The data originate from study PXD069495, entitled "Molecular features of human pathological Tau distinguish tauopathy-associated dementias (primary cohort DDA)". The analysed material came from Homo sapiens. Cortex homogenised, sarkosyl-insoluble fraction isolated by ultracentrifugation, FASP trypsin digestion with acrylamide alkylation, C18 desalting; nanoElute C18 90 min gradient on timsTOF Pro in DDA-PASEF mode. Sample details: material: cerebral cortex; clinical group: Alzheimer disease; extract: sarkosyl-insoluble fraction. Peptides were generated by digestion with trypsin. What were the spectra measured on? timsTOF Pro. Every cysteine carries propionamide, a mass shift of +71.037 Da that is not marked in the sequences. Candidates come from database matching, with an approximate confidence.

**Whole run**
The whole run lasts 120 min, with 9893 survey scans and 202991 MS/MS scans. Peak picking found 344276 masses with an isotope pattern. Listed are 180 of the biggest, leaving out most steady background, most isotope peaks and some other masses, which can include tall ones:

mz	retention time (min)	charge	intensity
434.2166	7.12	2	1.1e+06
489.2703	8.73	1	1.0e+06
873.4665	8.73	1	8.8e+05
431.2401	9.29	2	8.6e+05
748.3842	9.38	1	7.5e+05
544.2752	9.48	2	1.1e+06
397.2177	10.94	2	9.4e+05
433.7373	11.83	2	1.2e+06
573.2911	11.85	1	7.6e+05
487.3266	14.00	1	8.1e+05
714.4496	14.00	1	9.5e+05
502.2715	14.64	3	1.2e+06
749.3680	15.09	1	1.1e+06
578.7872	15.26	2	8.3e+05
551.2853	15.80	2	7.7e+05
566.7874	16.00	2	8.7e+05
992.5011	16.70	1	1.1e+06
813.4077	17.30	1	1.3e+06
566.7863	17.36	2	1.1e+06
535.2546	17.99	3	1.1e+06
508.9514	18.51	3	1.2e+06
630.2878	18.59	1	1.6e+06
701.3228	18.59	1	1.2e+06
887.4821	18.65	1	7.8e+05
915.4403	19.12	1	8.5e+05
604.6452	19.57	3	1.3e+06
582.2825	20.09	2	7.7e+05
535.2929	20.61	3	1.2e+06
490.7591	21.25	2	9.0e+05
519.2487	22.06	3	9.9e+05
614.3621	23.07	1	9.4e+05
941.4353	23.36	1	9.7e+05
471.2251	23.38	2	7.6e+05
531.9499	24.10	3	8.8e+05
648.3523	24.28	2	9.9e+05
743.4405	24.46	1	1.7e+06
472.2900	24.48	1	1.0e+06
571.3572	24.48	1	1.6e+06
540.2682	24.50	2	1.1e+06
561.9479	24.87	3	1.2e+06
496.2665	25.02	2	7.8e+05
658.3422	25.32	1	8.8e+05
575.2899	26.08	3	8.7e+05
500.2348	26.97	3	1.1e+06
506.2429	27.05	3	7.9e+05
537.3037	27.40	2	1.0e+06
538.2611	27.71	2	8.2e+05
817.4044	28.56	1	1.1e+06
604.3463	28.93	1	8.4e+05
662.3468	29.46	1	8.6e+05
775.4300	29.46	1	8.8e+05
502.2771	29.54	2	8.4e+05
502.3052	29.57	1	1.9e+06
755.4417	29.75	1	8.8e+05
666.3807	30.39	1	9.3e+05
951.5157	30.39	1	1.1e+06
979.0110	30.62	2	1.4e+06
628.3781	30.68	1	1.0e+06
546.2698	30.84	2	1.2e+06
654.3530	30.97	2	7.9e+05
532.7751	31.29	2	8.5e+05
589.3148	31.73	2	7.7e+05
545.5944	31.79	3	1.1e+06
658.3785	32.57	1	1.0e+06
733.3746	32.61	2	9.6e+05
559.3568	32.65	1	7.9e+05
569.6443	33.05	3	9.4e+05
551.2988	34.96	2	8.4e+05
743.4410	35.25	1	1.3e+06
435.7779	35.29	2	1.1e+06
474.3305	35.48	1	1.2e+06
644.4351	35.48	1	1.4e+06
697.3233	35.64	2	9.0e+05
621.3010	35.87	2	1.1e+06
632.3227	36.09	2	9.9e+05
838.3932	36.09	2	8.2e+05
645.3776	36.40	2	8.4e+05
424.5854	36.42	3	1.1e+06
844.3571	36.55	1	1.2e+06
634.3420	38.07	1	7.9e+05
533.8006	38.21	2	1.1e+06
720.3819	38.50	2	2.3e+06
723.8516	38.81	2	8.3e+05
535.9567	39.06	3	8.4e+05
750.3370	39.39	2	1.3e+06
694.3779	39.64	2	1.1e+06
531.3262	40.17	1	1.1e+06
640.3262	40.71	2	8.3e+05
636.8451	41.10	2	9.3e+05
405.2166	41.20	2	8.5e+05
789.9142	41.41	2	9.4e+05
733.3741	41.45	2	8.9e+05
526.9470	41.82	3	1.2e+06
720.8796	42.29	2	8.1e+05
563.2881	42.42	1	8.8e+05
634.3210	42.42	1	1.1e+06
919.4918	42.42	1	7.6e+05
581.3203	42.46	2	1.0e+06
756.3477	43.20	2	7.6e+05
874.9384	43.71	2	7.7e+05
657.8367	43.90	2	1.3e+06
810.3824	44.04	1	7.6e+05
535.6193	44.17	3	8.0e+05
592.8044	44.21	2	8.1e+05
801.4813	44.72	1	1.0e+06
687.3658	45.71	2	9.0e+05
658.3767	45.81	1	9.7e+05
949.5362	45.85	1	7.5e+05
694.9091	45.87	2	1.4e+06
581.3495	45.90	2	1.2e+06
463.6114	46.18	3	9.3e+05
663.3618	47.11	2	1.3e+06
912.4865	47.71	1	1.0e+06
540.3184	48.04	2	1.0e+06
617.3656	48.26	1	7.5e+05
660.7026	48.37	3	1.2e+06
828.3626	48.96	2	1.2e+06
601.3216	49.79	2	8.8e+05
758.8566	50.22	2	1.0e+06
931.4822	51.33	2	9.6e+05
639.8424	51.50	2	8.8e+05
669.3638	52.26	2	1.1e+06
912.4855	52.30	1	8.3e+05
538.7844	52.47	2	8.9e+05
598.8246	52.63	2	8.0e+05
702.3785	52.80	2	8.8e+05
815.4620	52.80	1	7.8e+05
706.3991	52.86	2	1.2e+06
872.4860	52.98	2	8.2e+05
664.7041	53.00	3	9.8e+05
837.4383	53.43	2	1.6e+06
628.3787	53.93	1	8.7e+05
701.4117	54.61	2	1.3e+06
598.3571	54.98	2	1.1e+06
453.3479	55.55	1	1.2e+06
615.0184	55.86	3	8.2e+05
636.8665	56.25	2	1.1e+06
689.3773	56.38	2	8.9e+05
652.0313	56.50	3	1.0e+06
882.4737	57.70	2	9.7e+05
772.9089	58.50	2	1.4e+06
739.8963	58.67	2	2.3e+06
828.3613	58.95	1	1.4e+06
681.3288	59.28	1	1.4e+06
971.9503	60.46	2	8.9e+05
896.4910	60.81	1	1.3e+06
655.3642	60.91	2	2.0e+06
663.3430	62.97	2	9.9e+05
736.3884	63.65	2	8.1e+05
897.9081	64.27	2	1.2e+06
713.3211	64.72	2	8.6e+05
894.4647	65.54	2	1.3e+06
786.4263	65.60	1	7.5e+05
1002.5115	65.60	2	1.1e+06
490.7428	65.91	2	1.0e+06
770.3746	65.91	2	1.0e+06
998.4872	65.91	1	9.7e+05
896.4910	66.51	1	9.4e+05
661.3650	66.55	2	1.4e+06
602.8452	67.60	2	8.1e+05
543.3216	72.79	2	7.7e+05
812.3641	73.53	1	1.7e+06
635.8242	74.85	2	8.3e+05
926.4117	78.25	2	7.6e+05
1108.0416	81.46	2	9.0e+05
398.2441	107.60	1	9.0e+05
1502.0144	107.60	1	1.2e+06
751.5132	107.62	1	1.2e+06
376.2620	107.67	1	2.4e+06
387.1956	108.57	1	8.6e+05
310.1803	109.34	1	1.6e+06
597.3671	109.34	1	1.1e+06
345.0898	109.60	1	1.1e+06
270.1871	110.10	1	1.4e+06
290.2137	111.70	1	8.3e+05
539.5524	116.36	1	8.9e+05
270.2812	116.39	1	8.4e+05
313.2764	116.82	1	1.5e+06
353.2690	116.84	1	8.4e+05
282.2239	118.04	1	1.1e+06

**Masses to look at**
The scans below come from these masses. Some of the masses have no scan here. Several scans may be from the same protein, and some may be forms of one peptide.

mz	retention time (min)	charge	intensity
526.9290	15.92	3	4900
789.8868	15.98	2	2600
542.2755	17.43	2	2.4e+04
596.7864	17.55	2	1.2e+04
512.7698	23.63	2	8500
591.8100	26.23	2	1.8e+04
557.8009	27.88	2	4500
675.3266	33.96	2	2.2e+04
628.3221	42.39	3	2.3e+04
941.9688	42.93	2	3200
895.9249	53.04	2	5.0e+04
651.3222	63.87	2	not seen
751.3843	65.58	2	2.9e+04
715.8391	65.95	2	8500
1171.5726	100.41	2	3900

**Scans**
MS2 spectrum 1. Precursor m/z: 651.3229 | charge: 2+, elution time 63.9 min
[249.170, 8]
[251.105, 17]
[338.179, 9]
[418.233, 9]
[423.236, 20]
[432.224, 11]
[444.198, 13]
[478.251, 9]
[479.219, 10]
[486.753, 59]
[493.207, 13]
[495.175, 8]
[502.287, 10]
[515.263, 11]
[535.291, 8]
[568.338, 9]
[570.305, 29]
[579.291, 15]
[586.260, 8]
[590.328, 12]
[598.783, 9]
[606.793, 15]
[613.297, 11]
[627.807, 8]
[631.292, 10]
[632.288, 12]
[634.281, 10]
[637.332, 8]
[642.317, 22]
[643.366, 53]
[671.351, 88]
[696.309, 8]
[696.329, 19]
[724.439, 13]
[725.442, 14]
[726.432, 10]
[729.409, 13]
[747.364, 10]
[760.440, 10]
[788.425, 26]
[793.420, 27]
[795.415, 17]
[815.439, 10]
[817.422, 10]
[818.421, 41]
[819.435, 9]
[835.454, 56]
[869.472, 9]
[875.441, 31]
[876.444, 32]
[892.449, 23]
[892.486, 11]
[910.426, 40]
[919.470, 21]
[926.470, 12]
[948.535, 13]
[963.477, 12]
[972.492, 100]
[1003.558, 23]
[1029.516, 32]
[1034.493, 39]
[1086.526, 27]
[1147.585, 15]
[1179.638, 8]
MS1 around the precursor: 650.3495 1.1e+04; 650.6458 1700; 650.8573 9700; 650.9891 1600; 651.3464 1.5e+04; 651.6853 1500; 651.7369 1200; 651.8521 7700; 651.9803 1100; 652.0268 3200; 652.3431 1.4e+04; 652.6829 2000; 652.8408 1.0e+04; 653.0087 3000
Best hit: AGSGGPGFTFTFR
Assignment confidence: 99%
Peaks accounted for: 972.49 is y8; 671.35 is y5; 486.75 is y8++; 818.42 is y6; 876.44 is y7 iso1; 1029.52 is y9; 875.44 is y7; 570.31 is y4; 642.32 is parent-H2O++; 423.24 is y3; 606.79 is y12-H2O++; 515.26 is y9++

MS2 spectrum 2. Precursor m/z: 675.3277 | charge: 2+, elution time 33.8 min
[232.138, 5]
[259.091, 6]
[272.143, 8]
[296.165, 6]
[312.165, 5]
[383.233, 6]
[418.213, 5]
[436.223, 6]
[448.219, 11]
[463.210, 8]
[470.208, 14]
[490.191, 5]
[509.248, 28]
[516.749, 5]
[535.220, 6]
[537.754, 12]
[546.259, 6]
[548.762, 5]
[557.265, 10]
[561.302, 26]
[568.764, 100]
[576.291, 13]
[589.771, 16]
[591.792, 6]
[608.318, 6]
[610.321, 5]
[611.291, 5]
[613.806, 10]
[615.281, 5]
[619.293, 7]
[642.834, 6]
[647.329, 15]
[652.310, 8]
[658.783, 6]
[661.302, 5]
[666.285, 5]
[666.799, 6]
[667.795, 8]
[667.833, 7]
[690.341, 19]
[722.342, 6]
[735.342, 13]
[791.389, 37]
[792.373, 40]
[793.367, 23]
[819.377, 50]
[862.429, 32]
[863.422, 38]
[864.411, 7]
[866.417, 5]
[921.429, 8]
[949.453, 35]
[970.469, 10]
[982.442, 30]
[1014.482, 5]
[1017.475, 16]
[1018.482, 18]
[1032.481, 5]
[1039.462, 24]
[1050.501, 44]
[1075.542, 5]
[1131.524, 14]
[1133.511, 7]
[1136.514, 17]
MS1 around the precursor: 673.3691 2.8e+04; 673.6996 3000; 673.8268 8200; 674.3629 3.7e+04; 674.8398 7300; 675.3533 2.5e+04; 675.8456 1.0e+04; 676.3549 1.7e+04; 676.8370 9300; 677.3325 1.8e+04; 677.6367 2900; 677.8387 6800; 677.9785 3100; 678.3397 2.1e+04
Best hit: AFGGPGAGCISEGR
Assignment confidence: 90%
Peaks accounted for: 792.37 is y7; 509.25 is y10++; 561.30 is y5; 1018.48 is y10 iso1; 1017.48 is y10; 1131.52 is y12; 735.34 is y6; 537.75 is y11++; 448.22 is y4; 557.27 is y12-H2O++; 666.80 is parent-NH3++; 615.28 is b8; 232.14 is y2

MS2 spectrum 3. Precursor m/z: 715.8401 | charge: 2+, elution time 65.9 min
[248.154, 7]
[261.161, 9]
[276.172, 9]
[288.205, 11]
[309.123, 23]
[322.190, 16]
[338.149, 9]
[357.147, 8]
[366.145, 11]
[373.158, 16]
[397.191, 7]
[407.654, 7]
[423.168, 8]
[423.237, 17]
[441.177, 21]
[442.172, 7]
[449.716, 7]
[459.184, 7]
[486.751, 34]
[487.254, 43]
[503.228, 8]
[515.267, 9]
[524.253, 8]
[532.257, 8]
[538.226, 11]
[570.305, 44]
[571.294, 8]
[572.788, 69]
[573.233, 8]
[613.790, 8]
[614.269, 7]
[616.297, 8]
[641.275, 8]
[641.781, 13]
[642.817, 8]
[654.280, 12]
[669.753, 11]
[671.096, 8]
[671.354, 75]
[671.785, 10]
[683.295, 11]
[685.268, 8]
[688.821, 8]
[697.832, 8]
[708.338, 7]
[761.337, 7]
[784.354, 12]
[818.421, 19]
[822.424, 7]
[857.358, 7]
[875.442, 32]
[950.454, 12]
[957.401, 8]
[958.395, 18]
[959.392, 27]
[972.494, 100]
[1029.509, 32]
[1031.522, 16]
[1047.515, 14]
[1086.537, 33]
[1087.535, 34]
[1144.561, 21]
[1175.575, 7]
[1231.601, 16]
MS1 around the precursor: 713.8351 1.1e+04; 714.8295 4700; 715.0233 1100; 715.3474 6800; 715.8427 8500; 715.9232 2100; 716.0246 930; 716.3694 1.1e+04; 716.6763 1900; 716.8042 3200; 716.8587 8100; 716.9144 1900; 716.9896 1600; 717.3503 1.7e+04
Compared with scan 1, this peptide measures about 129.03 Da heavier. Shared peaks include that scan's y4, y5, y6, y7, y8, y8++, y9 and y9++.
Best hit: EAGSGGPGFTFTFR
Assignment confidence: 99%
Peaks accounted for: 972.49 is y8; 671.35 is y5; 570.31 is y4; 1087.54 is y10 iso1; 486.75 is y8++; 1086.54 is y10; 1029.51 is y9; 875.44 is y7; 441.18 is b6-H2O; 818.42 is y6; 423.24 is y3; 322.19 is y2; 538.23 is b7-H2O; 515.27 is y9++; 459.18 is b6

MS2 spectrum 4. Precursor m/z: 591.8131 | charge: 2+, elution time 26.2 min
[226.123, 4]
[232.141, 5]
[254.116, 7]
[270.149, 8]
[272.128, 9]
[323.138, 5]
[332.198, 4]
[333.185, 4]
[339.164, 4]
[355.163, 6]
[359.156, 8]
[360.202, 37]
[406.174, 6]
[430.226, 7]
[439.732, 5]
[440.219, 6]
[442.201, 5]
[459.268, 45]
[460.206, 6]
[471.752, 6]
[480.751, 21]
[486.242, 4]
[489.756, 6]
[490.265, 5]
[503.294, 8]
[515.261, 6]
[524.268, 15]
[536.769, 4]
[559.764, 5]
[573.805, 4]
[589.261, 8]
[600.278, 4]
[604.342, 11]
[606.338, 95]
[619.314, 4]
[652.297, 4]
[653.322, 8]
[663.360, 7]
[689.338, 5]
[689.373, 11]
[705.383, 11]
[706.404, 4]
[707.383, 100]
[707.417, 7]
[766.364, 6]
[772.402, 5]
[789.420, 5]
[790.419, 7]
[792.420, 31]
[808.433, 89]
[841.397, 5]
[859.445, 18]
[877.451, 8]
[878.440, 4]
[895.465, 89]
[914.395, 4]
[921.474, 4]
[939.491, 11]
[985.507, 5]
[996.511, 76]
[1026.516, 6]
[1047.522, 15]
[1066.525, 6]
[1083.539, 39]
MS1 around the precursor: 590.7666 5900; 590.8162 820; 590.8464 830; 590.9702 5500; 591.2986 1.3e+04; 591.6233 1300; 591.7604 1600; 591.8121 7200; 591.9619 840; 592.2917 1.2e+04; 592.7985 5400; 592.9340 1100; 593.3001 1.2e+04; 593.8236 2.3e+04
Best hit: VSTSTTFVQGR
Assignment confidence: 99%
Peaks accounted for: 707.38 is y6; 606.34 is y5; 808.43 is y7; 895.47 is y8; 996.51 is y9; 459.27 is y4; 1083.54 is y10; 360.20 is y3; 689.37 is y6-H2O; 877.45 is y8-H2O; 270.15 is b3-H2O; 790.42 is y7-H2O; 1066.53 is y10-NH3; 489.76 is y9-H2O++; 232.14 is y2; 878.44 is y8-NH3

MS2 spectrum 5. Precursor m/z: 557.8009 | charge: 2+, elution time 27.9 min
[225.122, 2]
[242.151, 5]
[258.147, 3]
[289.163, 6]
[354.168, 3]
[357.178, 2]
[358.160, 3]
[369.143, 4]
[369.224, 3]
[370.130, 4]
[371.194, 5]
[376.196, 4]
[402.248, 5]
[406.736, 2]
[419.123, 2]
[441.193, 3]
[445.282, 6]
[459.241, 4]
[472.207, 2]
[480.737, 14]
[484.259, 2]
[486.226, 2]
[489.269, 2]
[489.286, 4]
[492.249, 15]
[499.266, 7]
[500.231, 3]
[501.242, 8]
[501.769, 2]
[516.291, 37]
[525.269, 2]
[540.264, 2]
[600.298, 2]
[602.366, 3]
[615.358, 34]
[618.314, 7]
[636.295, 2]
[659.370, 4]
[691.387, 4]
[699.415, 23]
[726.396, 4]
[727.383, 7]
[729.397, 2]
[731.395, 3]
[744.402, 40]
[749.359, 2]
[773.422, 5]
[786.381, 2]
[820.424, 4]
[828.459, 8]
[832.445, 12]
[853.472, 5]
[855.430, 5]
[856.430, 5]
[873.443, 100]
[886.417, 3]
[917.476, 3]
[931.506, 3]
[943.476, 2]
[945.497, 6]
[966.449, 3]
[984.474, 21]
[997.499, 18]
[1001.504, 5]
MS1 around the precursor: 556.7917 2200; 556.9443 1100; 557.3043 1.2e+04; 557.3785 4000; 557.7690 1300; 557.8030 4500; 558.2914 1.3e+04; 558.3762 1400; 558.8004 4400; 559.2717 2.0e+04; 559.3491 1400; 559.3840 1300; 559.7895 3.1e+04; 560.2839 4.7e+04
Best hit: LQEEVNINR
Assignment confidence: 99%
Peaks accounted for: 873.44 is y7; 744.40 is y6; 516.29 is y4; 615.36 is y5; 984.47 is y8-NH3; 492.25 is y8-H2O++; 499.27 is y4-NH3; 727.38 is y6-NH3; 289.16 is y2; 402.25 is y3; 856.43 is y7-H2O iso1; 855.43 is y7-H2O; 242.15 is b2; 371.19 is b3; 1001.50 is y8; 726.40 is y6-H2O; 354.17 is b3-NH3; 358.16 is internal EEV; 225.12 is b2-NH3; 472.21 is internal EEVN

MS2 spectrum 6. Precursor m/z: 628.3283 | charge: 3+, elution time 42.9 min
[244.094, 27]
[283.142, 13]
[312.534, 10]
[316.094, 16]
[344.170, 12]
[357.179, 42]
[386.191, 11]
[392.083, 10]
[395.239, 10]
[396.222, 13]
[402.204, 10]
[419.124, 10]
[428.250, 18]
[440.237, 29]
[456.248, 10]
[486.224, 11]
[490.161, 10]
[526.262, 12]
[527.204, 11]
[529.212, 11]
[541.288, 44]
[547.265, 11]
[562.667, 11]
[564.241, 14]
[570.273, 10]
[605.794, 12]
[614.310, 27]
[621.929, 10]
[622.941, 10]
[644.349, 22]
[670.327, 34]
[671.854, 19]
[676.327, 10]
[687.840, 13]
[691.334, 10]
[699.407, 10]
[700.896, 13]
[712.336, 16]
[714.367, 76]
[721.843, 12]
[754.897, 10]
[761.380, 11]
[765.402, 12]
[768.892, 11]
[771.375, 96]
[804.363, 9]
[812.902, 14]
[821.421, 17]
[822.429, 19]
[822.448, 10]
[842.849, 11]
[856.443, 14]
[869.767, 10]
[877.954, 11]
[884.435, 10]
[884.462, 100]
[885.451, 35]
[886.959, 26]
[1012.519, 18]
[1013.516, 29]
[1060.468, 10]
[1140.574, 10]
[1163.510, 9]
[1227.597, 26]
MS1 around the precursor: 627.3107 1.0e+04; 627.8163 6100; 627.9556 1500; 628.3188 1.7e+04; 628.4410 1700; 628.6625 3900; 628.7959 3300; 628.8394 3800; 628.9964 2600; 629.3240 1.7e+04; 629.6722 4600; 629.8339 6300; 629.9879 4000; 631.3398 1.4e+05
Best hit: LENVSLSQQLTETQHR
Assignment confidence: 99%
Peaks accounted for: 884.46 is y7; 771.38 is y6; 714.37 is y12++; 541.29 is y4; 357.18 is b3; 885.45 is y15++; 670.33 is y5; 440.24 is y3; 244.09 is internal EN; 614.31 is y10++; 428.25 is a4; 1012.52 is y8; 605.79 is y10-NH3++; 386.19 is y6++; 456.25 is b4; 754.90 is y13-H2O++; 1140.57 is y9

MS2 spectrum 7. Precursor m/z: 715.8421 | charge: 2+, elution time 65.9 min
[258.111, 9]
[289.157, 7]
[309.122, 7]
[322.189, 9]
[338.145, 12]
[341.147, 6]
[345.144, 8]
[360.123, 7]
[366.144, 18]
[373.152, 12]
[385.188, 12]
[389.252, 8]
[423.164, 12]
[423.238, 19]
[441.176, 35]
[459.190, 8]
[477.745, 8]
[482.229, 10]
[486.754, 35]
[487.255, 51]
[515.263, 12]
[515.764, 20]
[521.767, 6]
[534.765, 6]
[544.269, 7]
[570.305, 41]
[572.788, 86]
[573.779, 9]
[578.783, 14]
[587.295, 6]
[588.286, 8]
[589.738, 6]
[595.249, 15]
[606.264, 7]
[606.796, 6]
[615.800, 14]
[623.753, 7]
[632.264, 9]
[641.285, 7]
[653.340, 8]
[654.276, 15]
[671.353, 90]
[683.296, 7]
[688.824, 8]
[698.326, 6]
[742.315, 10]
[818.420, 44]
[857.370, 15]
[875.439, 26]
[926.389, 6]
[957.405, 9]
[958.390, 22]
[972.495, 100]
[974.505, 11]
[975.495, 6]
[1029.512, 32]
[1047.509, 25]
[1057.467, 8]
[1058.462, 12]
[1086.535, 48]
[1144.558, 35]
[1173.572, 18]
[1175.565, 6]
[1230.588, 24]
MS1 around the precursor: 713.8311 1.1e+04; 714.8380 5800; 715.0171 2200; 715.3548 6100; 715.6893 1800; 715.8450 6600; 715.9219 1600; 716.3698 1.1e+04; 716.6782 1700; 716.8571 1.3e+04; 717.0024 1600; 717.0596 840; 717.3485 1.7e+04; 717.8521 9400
The same precursor as scan 3 and at about the same time. Shared peaks include scan 3's y5, y6, y7, y8, y8++, y9, y9++ and y10.
Best hit: EAGSGGPGFTFTFR
Assignment confidence: 99%
Peaks accounted for: 972.50 is y8; 671.35 is y5; 1086.54 is y10; 818.42 is y6; 570.31 is y4; 441.18 is b6-H2O; 486.75 is y8++; 1029.51 is y9; 875.44 is y7; 1230.59 is y12; 423.24 is y3; 1173.57 is y11; 595.25 is b8-H2O; 615.80 is y12++; 578.78 is y11-NH3++; 515.26 is y9++; 742.32 is b9-H2O; 322.19 is y2; 258.11 is b3; 345.14 is b4; 653.34 is y5-H2O; 459.19 is b6; 477.75 is y8-H2O++; 587.30 is y11++; 534.77 is y10-H2O++; 606.80 is y12-H2O++

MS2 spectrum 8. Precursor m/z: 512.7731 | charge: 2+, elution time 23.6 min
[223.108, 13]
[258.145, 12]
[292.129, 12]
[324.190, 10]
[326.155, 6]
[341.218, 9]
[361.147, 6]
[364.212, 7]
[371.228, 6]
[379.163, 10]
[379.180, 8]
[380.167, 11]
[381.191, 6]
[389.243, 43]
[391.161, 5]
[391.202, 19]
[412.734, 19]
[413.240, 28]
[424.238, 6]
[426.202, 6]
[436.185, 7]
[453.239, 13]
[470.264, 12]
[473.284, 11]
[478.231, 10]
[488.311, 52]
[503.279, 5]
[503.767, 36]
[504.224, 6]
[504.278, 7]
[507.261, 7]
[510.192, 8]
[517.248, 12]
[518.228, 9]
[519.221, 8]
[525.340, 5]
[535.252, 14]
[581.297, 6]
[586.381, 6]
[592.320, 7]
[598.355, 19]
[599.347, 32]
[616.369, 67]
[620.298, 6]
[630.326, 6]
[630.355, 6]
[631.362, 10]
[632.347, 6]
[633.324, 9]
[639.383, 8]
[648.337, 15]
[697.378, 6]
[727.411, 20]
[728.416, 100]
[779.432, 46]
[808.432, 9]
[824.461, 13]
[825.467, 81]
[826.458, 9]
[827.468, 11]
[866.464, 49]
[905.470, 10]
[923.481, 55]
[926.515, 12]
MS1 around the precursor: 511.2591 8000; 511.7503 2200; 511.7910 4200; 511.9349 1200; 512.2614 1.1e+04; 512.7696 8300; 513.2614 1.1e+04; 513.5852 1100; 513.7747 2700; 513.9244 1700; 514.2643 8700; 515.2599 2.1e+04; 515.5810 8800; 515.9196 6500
Best hit: TGSYQVLEK
Assignment confidence: 99%
Peaks accounted for: 616.37 is y5; 923.48 is y8; 488.31 is y4; 866.46 is y7; 779.43 is y6; 389.24 is y3; 503.77 is parent-H2O++; 599.35 is y5-NH3; 598.36 is y5-H2O; 391.20 is internal YQV; 453.24 is y8-H2O++; 292.13 is internal YQ; 470.26 is internal QVLE; 258.15 is y2-H2O; 478.23 is internal SYQV; 379.16 is internal SYQ; 905.47 is y8-H2O; 341.22 is internal QVL; 519.22 is b5-H2O; 436.19 is internal GSYQ; 371.23 is y3-H2O; 391.16 is b4-H2O

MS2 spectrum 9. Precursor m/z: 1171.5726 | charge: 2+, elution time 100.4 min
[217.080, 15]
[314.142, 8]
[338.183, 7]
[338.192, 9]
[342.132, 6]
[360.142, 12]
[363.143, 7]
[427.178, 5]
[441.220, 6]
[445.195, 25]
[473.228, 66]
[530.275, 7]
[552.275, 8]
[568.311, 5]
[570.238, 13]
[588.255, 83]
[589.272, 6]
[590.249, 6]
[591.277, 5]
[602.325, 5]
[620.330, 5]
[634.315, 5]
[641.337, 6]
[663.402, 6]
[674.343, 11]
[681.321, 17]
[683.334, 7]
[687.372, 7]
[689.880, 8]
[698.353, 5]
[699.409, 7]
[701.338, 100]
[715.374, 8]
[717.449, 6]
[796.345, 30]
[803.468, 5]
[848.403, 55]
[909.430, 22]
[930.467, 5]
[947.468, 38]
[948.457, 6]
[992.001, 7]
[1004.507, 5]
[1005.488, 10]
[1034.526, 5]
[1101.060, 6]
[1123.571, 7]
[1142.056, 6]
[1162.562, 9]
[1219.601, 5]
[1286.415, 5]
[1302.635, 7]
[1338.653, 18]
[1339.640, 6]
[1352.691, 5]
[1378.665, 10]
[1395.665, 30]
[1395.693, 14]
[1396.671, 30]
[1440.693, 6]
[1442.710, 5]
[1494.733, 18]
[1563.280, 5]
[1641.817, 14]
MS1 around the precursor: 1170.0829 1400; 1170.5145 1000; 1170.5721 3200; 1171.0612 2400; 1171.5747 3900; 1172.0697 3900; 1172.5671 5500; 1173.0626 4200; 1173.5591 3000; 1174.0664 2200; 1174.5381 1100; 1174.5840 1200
Best hit: [Acetyl]-TSELDIFVGNTTLIDEDVYR
Assignment confidence: 99%
Peaks accounted for: 701.34 is b6; 588.26 is b5; 473.23 is b4; 848.40 is b7; 947.47 is b8; 1396.67 is y12 iso1; 796.35 is y6; 1395.67 is y12; 445.20 is internal SELD; 909.43 is y7; 1494.73 is y13; 1338.65 is y11; 681.32 is y5; 217.08 is internal SE; 1641.82 is y14; 570.24 is b5-H2O; 360.14 is b3; 1378.67 is y12-NH3; 1005.49 is y8-NH3; 1162.56 is parent-H2O++; 552.28 is y4; 1123.57 is y9; 1302.64 is b12-H2O; 683.33 is b6-H2O; 338.18 is y2; 992.00 is y17++; 342.13 is b3-H2O; 1219.60 is b11; 698.35 is y12++; 1004.51 is b9

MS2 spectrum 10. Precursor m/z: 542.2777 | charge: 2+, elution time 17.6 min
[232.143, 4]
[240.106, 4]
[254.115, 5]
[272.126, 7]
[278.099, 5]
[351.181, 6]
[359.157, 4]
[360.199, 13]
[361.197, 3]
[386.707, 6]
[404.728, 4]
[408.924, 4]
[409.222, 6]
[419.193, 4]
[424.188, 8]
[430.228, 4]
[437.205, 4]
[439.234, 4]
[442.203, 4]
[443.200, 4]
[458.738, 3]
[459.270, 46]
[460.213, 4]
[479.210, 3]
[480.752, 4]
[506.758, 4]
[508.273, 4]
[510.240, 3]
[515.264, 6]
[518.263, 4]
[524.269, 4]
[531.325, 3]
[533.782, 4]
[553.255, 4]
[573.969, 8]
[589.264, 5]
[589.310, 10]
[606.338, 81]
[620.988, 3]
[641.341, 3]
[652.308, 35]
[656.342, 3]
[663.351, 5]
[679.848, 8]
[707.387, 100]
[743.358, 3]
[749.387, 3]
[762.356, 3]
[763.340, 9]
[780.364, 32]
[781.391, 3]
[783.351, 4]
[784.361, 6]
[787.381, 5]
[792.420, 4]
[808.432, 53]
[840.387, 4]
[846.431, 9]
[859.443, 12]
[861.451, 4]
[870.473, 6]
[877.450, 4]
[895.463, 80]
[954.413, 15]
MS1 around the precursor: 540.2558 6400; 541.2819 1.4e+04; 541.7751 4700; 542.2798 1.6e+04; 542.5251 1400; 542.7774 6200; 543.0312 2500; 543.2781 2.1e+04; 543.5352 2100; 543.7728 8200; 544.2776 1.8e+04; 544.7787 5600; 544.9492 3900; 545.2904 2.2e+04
Relative to scan 4, this peptide measures about 99.07 Da lighter. The peaks in common include that scan's y2, y3, y4, y5, y6, y7 and y8.
Best hit: STSTTFVQGR
Assignment confidence: 99%
Peaks accounted for: 707.39 is y6; 606.34 is y5; 895.46 is y8; 808.43 is y7; 459.27 is y4; 360.20 is y3; 589.31 is y5-NH3; 232.14 is y2; 439.23 is y8-H2O++; 437.21 is internal STTF; 359.16 is b4-H2O; 877.45 is y8-H2O

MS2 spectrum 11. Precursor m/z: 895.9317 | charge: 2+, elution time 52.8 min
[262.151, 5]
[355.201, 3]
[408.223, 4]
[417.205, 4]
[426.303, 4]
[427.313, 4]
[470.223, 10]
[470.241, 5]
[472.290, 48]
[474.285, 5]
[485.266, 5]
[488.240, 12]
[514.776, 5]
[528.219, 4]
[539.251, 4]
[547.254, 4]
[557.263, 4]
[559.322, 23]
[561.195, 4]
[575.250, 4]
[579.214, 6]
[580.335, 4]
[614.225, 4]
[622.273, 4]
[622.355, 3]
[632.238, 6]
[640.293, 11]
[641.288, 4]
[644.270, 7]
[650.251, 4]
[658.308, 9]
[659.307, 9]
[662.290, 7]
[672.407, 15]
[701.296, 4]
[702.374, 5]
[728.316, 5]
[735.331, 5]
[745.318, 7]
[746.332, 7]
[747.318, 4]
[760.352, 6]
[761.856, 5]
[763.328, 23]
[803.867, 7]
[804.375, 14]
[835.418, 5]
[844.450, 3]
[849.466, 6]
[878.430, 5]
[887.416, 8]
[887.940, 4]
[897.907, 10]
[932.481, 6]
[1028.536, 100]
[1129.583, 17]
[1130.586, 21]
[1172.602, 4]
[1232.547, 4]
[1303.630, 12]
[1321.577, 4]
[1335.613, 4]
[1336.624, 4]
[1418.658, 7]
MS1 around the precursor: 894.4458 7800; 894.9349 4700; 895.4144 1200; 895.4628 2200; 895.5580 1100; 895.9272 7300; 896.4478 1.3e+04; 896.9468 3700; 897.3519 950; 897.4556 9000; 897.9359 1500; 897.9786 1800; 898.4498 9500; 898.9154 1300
Best hit: ALSTDCTPSGDLSPLSR
Assignment confidence: 99%
Peaks accounted for: 1028.54 is y10; 472.29 is y4; 763.33 is b7; 559.32 is y5; 1130.59 is y11 iso1; 1129.58 is y11; 672.41 is y6; 1303.63 is y12; 488.24 is b5; 470.22 is b5-H2O; 887.42 is parent-NH3++; 1418.66 is y13; 644.27 is b6-H2O; 662.29 is b6; 745.32 is b7-H2O; 803.87 is y15++; 760.35 is y14++; 735.33 is a7; 514.78 is y10++; 262.15 is y2; 1232.55 is b12; 844.45 is y8; 355.20 is b4-H2O

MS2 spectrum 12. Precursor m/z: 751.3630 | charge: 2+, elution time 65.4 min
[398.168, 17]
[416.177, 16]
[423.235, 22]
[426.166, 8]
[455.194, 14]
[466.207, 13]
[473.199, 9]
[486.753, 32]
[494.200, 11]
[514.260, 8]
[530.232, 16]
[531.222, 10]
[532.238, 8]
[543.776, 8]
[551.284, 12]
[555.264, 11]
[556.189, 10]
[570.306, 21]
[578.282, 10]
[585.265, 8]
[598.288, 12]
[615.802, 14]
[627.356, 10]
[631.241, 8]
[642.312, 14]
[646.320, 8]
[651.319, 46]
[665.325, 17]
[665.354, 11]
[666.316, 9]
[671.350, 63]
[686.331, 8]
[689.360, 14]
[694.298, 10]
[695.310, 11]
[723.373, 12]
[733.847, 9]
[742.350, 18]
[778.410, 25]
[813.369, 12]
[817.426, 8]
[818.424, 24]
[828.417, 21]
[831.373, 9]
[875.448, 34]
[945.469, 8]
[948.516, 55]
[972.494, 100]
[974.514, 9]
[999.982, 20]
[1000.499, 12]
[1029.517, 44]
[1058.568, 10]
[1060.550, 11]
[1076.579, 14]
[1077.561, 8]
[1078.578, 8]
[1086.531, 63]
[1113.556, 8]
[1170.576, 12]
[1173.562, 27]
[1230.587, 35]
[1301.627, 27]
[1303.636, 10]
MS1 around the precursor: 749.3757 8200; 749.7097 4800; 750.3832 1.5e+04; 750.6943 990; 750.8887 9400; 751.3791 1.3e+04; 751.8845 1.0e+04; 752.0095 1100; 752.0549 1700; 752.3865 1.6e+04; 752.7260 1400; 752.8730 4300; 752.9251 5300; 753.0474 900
Relative to scan 7, this peptide measures about 71.04 Da heavier. Shared peaks include that scan's y7, y8, y8++, y9, y10, y11, y12 and y12++. Shifted by that mass: that scan's b4 to 416.18 (b5 here).
Best hit: AEAGSGGPGFTFTFR
Assignment confidence: 99%
Peaks accounted for: 972.49 is y8; 1086.53 is y10; 671.35 is y5; 651.32 is y13++; 1029.52 is y9; 1230.59 is y12; 875.45 is y7; 486.75 is y8++; 1301.63 is y13; 1173.56 is y11; 818.42 is y6; 423.24 is y3; 570.31 is y4; 742.35 is parent-H2O++; 398.17 is b5-H2O; 416.18 is b5; 642.31 is y13-H2O++; 615.80 is y12++; 455.19 is b6-H2O; 578.28 is y11-H2O++; 831.37 is b10; 473.20 is b6; 543.78 is y10++
Likely co-fragmented peptide: GDGPVQGIINFEQK (2+, m/z 751.39): 551.28 is y4; 665.33 is y5; 778.41 is y6; 948.52 is y8; 1076.58 is y9

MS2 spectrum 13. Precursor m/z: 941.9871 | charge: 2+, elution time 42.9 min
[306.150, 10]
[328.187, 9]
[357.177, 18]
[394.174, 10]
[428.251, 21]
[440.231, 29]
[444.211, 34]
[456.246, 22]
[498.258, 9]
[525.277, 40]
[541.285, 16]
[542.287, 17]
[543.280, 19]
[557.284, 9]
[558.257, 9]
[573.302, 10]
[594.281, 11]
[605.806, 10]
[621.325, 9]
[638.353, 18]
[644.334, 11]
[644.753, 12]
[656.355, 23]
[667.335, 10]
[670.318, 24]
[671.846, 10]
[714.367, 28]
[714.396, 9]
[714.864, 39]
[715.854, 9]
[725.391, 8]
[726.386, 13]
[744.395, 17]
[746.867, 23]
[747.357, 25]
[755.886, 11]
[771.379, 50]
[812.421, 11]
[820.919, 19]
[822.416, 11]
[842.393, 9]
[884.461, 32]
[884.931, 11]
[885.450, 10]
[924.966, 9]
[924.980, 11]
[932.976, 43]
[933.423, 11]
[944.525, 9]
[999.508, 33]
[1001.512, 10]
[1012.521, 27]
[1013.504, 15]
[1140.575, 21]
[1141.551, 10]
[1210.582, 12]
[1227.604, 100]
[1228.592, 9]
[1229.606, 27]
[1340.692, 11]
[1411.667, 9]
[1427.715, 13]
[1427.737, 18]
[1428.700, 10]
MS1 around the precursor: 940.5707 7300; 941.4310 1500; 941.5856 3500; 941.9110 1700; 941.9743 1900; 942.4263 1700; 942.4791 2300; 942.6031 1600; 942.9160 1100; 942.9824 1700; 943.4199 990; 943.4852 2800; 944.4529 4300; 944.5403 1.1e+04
Same neutral mass as scan 6, in a different charge state and at about the same time. Shared peaks include scan 6's y4, y5, y6, y7, y8, y9, y12++ and y15++.
Best hit: LENVSLSQQLTETQHR
Assignment confidence: 99%
Peaks accounted for: 1227.60 is y10; 771.38 is y6; 932.98 is parent-H2O++; 525.28 is b5-H2O; 714.86 is y12++ iso1; 999.51 is b9; 884.46 is y7; 440.23 is y3; 714.37 is y12++; 1012.52 is y8; 670.32 is y5; 656.36 is b6; 456.25 is b4; 1140.58 is y9; 428.25 is a4; 820.92 is y14++; 543.28 is b5; 638.35 is b6-H2O; 357.18 is b3; 541.29 is y4; 1427.72 is y12; 1210.58 is y10-NH3; 1340.69 is y11; 812.42 is y14-NH3++; 885.45 is y15++; 605.81 is y10-NH3++; 498.26 is y8-NH3++; 725.39 is b7-H2O

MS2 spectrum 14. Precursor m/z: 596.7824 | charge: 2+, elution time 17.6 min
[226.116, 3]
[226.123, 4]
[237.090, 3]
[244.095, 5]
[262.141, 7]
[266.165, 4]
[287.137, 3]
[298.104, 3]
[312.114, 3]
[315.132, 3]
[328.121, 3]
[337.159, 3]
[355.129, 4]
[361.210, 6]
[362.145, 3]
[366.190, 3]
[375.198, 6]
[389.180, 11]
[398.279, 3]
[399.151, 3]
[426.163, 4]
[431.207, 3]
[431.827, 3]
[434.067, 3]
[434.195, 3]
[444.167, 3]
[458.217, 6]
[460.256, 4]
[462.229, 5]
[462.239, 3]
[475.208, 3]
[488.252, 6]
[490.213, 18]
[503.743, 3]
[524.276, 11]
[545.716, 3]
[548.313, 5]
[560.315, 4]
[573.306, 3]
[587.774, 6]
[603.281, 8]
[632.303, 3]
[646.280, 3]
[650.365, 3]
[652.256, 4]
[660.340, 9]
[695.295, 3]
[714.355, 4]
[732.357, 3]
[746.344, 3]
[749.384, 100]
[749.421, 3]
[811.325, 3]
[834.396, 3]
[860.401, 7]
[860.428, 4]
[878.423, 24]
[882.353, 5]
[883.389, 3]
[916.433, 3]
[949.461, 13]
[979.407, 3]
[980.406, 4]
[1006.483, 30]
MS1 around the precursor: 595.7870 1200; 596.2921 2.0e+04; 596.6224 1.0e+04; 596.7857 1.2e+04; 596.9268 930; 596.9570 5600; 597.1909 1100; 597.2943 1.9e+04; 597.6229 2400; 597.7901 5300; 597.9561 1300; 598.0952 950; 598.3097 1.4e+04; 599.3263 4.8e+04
Best hit: GEGAEPQYVDK
Assignment confidence: 99%
Peaks accounted for: 749.38 is y6; 1006.48 is y9; 878.42 is y7; 949.46 is y8; 524.28 is y4; 389.18 is internal PQY; 603.28 is internal PQYVD; 262.14 is y2; 587.77 is parent-H2O++; 361.21 is y3; 375.20 is y6++; 488.25 is internal PQYV; 244.10 is b3; 652.26 is b7-NH3; 860.43 is y7-H2O; 426.16 is b5-H2O; 366.19 is y6-H2O++; 315.13 is b4; 431.21 is y7-NH3++; 444.17 is b5; 732.36 is y6-NH3; 287.14 is a4; 503.74 is y9++

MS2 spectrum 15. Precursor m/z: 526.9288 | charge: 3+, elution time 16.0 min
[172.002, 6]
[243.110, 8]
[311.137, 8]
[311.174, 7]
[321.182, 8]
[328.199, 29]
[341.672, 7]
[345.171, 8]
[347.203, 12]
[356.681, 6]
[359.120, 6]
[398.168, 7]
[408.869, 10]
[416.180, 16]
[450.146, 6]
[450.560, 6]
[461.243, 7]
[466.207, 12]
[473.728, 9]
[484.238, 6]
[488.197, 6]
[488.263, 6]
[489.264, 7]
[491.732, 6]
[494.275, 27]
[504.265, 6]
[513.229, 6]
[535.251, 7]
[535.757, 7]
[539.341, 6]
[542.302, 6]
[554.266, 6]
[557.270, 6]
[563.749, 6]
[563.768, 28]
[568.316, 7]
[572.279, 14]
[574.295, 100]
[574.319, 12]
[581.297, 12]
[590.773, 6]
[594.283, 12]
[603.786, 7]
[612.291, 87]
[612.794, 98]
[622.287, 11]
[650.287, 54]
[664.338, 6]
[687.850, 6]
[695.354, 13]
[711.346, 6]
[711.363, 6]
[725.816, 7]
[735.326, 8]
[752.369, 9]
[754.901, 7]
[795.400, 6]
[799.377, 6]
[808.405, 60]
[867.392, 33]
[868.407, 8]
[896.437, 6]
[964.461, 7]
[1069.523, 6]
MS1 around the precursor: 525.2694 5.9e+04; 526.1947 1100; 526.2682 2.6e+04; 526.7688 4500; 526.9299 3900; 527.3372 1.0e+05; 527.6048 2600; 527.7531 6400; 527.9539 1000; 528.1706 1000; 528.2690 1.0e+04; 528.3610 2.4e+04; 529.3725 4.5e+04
Best hit: AGGGIPGSSSPHPGTGSR
Assignment confidence: 90%
Peaks accounted for: 574.30 is y6; 612.79 is y13++ iso1; 612.29 is y13++; 808.41 is y8; 563.77 is y12++; 416.18 is internal PGSSS; 868.41 is b11; 243.11 is b4; 535.76 is y11++ iso1; 964.46 is y10-H2O; 603.79 is y13-NH3++; 535.25 is y11++; 711.35 is y7; 484.24 is y16+++; 491.73 is y10++; 557.27 is y6-NH3; 1069.52 is y11; 513.23 is internal PGSSSP

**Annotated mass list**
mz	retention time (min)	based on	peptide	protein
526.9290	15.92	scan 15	AGGGIPGSSSPHPGTGSR	AGAP2
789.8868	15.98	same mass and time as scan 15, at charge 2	AGGGIPGSSSPHPGTGSR	AGAP2
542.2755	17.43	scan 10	STSTTFVQGR	DNAJB2
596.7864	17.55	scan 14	GEGAEPQYVDK	FN3K
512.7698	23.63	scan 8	TGSYQVLEK	AGAP2
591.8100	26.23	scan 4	VSTSTTFVQGR	DNAJB2
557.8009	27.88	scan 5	LQEEVNINR	SEPTIN9
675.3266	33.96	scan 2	AFGGPGAGCISEGR	FN3K
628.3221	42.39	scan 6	LENVSLSQQLTETQHR	GOLGA3
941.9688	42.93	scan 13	LENVSLSQQLTETQHR	GOLGA3
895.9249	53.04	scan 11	ALSTDCTPSGDLSPLSR	AGAP2
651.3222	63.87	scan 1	AGSGGPGFTFTFR	DNAJB2
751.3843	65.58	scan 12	AEAGSGGPGFTFTFR	DNAJB2
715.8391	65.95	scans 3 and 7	EAGSGGPGFTFTFR	DNAJB2
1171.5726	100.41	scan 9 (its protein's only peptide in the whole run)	[Acetyl]-TSELDIFVGNTTLIDEDVYR	FIBP (rests on one peptide)

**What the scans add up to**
- Scans 1, 3, 4, 7, 10 and 12: 5 peptides of DnaJ homolog subfamily B member 2 (DNAJB2, P25686). These scans cover residues 83-97 and 167-177 of its 324 residues.
- Scans 2 and 14: 2 peptides of Fructosamine-3-kinase (FN3K, Q9H479). These scans cover residues 16-29 and 132-142 of its 309 residues.
- Scans 8, 11 and 15: 3 peptides of Arf-GAP with GTPase, ANK repeat and PH domain-containing protein 2 (AGAP2, Q99490). These scans cover residues 159-176, 428-436 and 806-822 of its 1192 residues.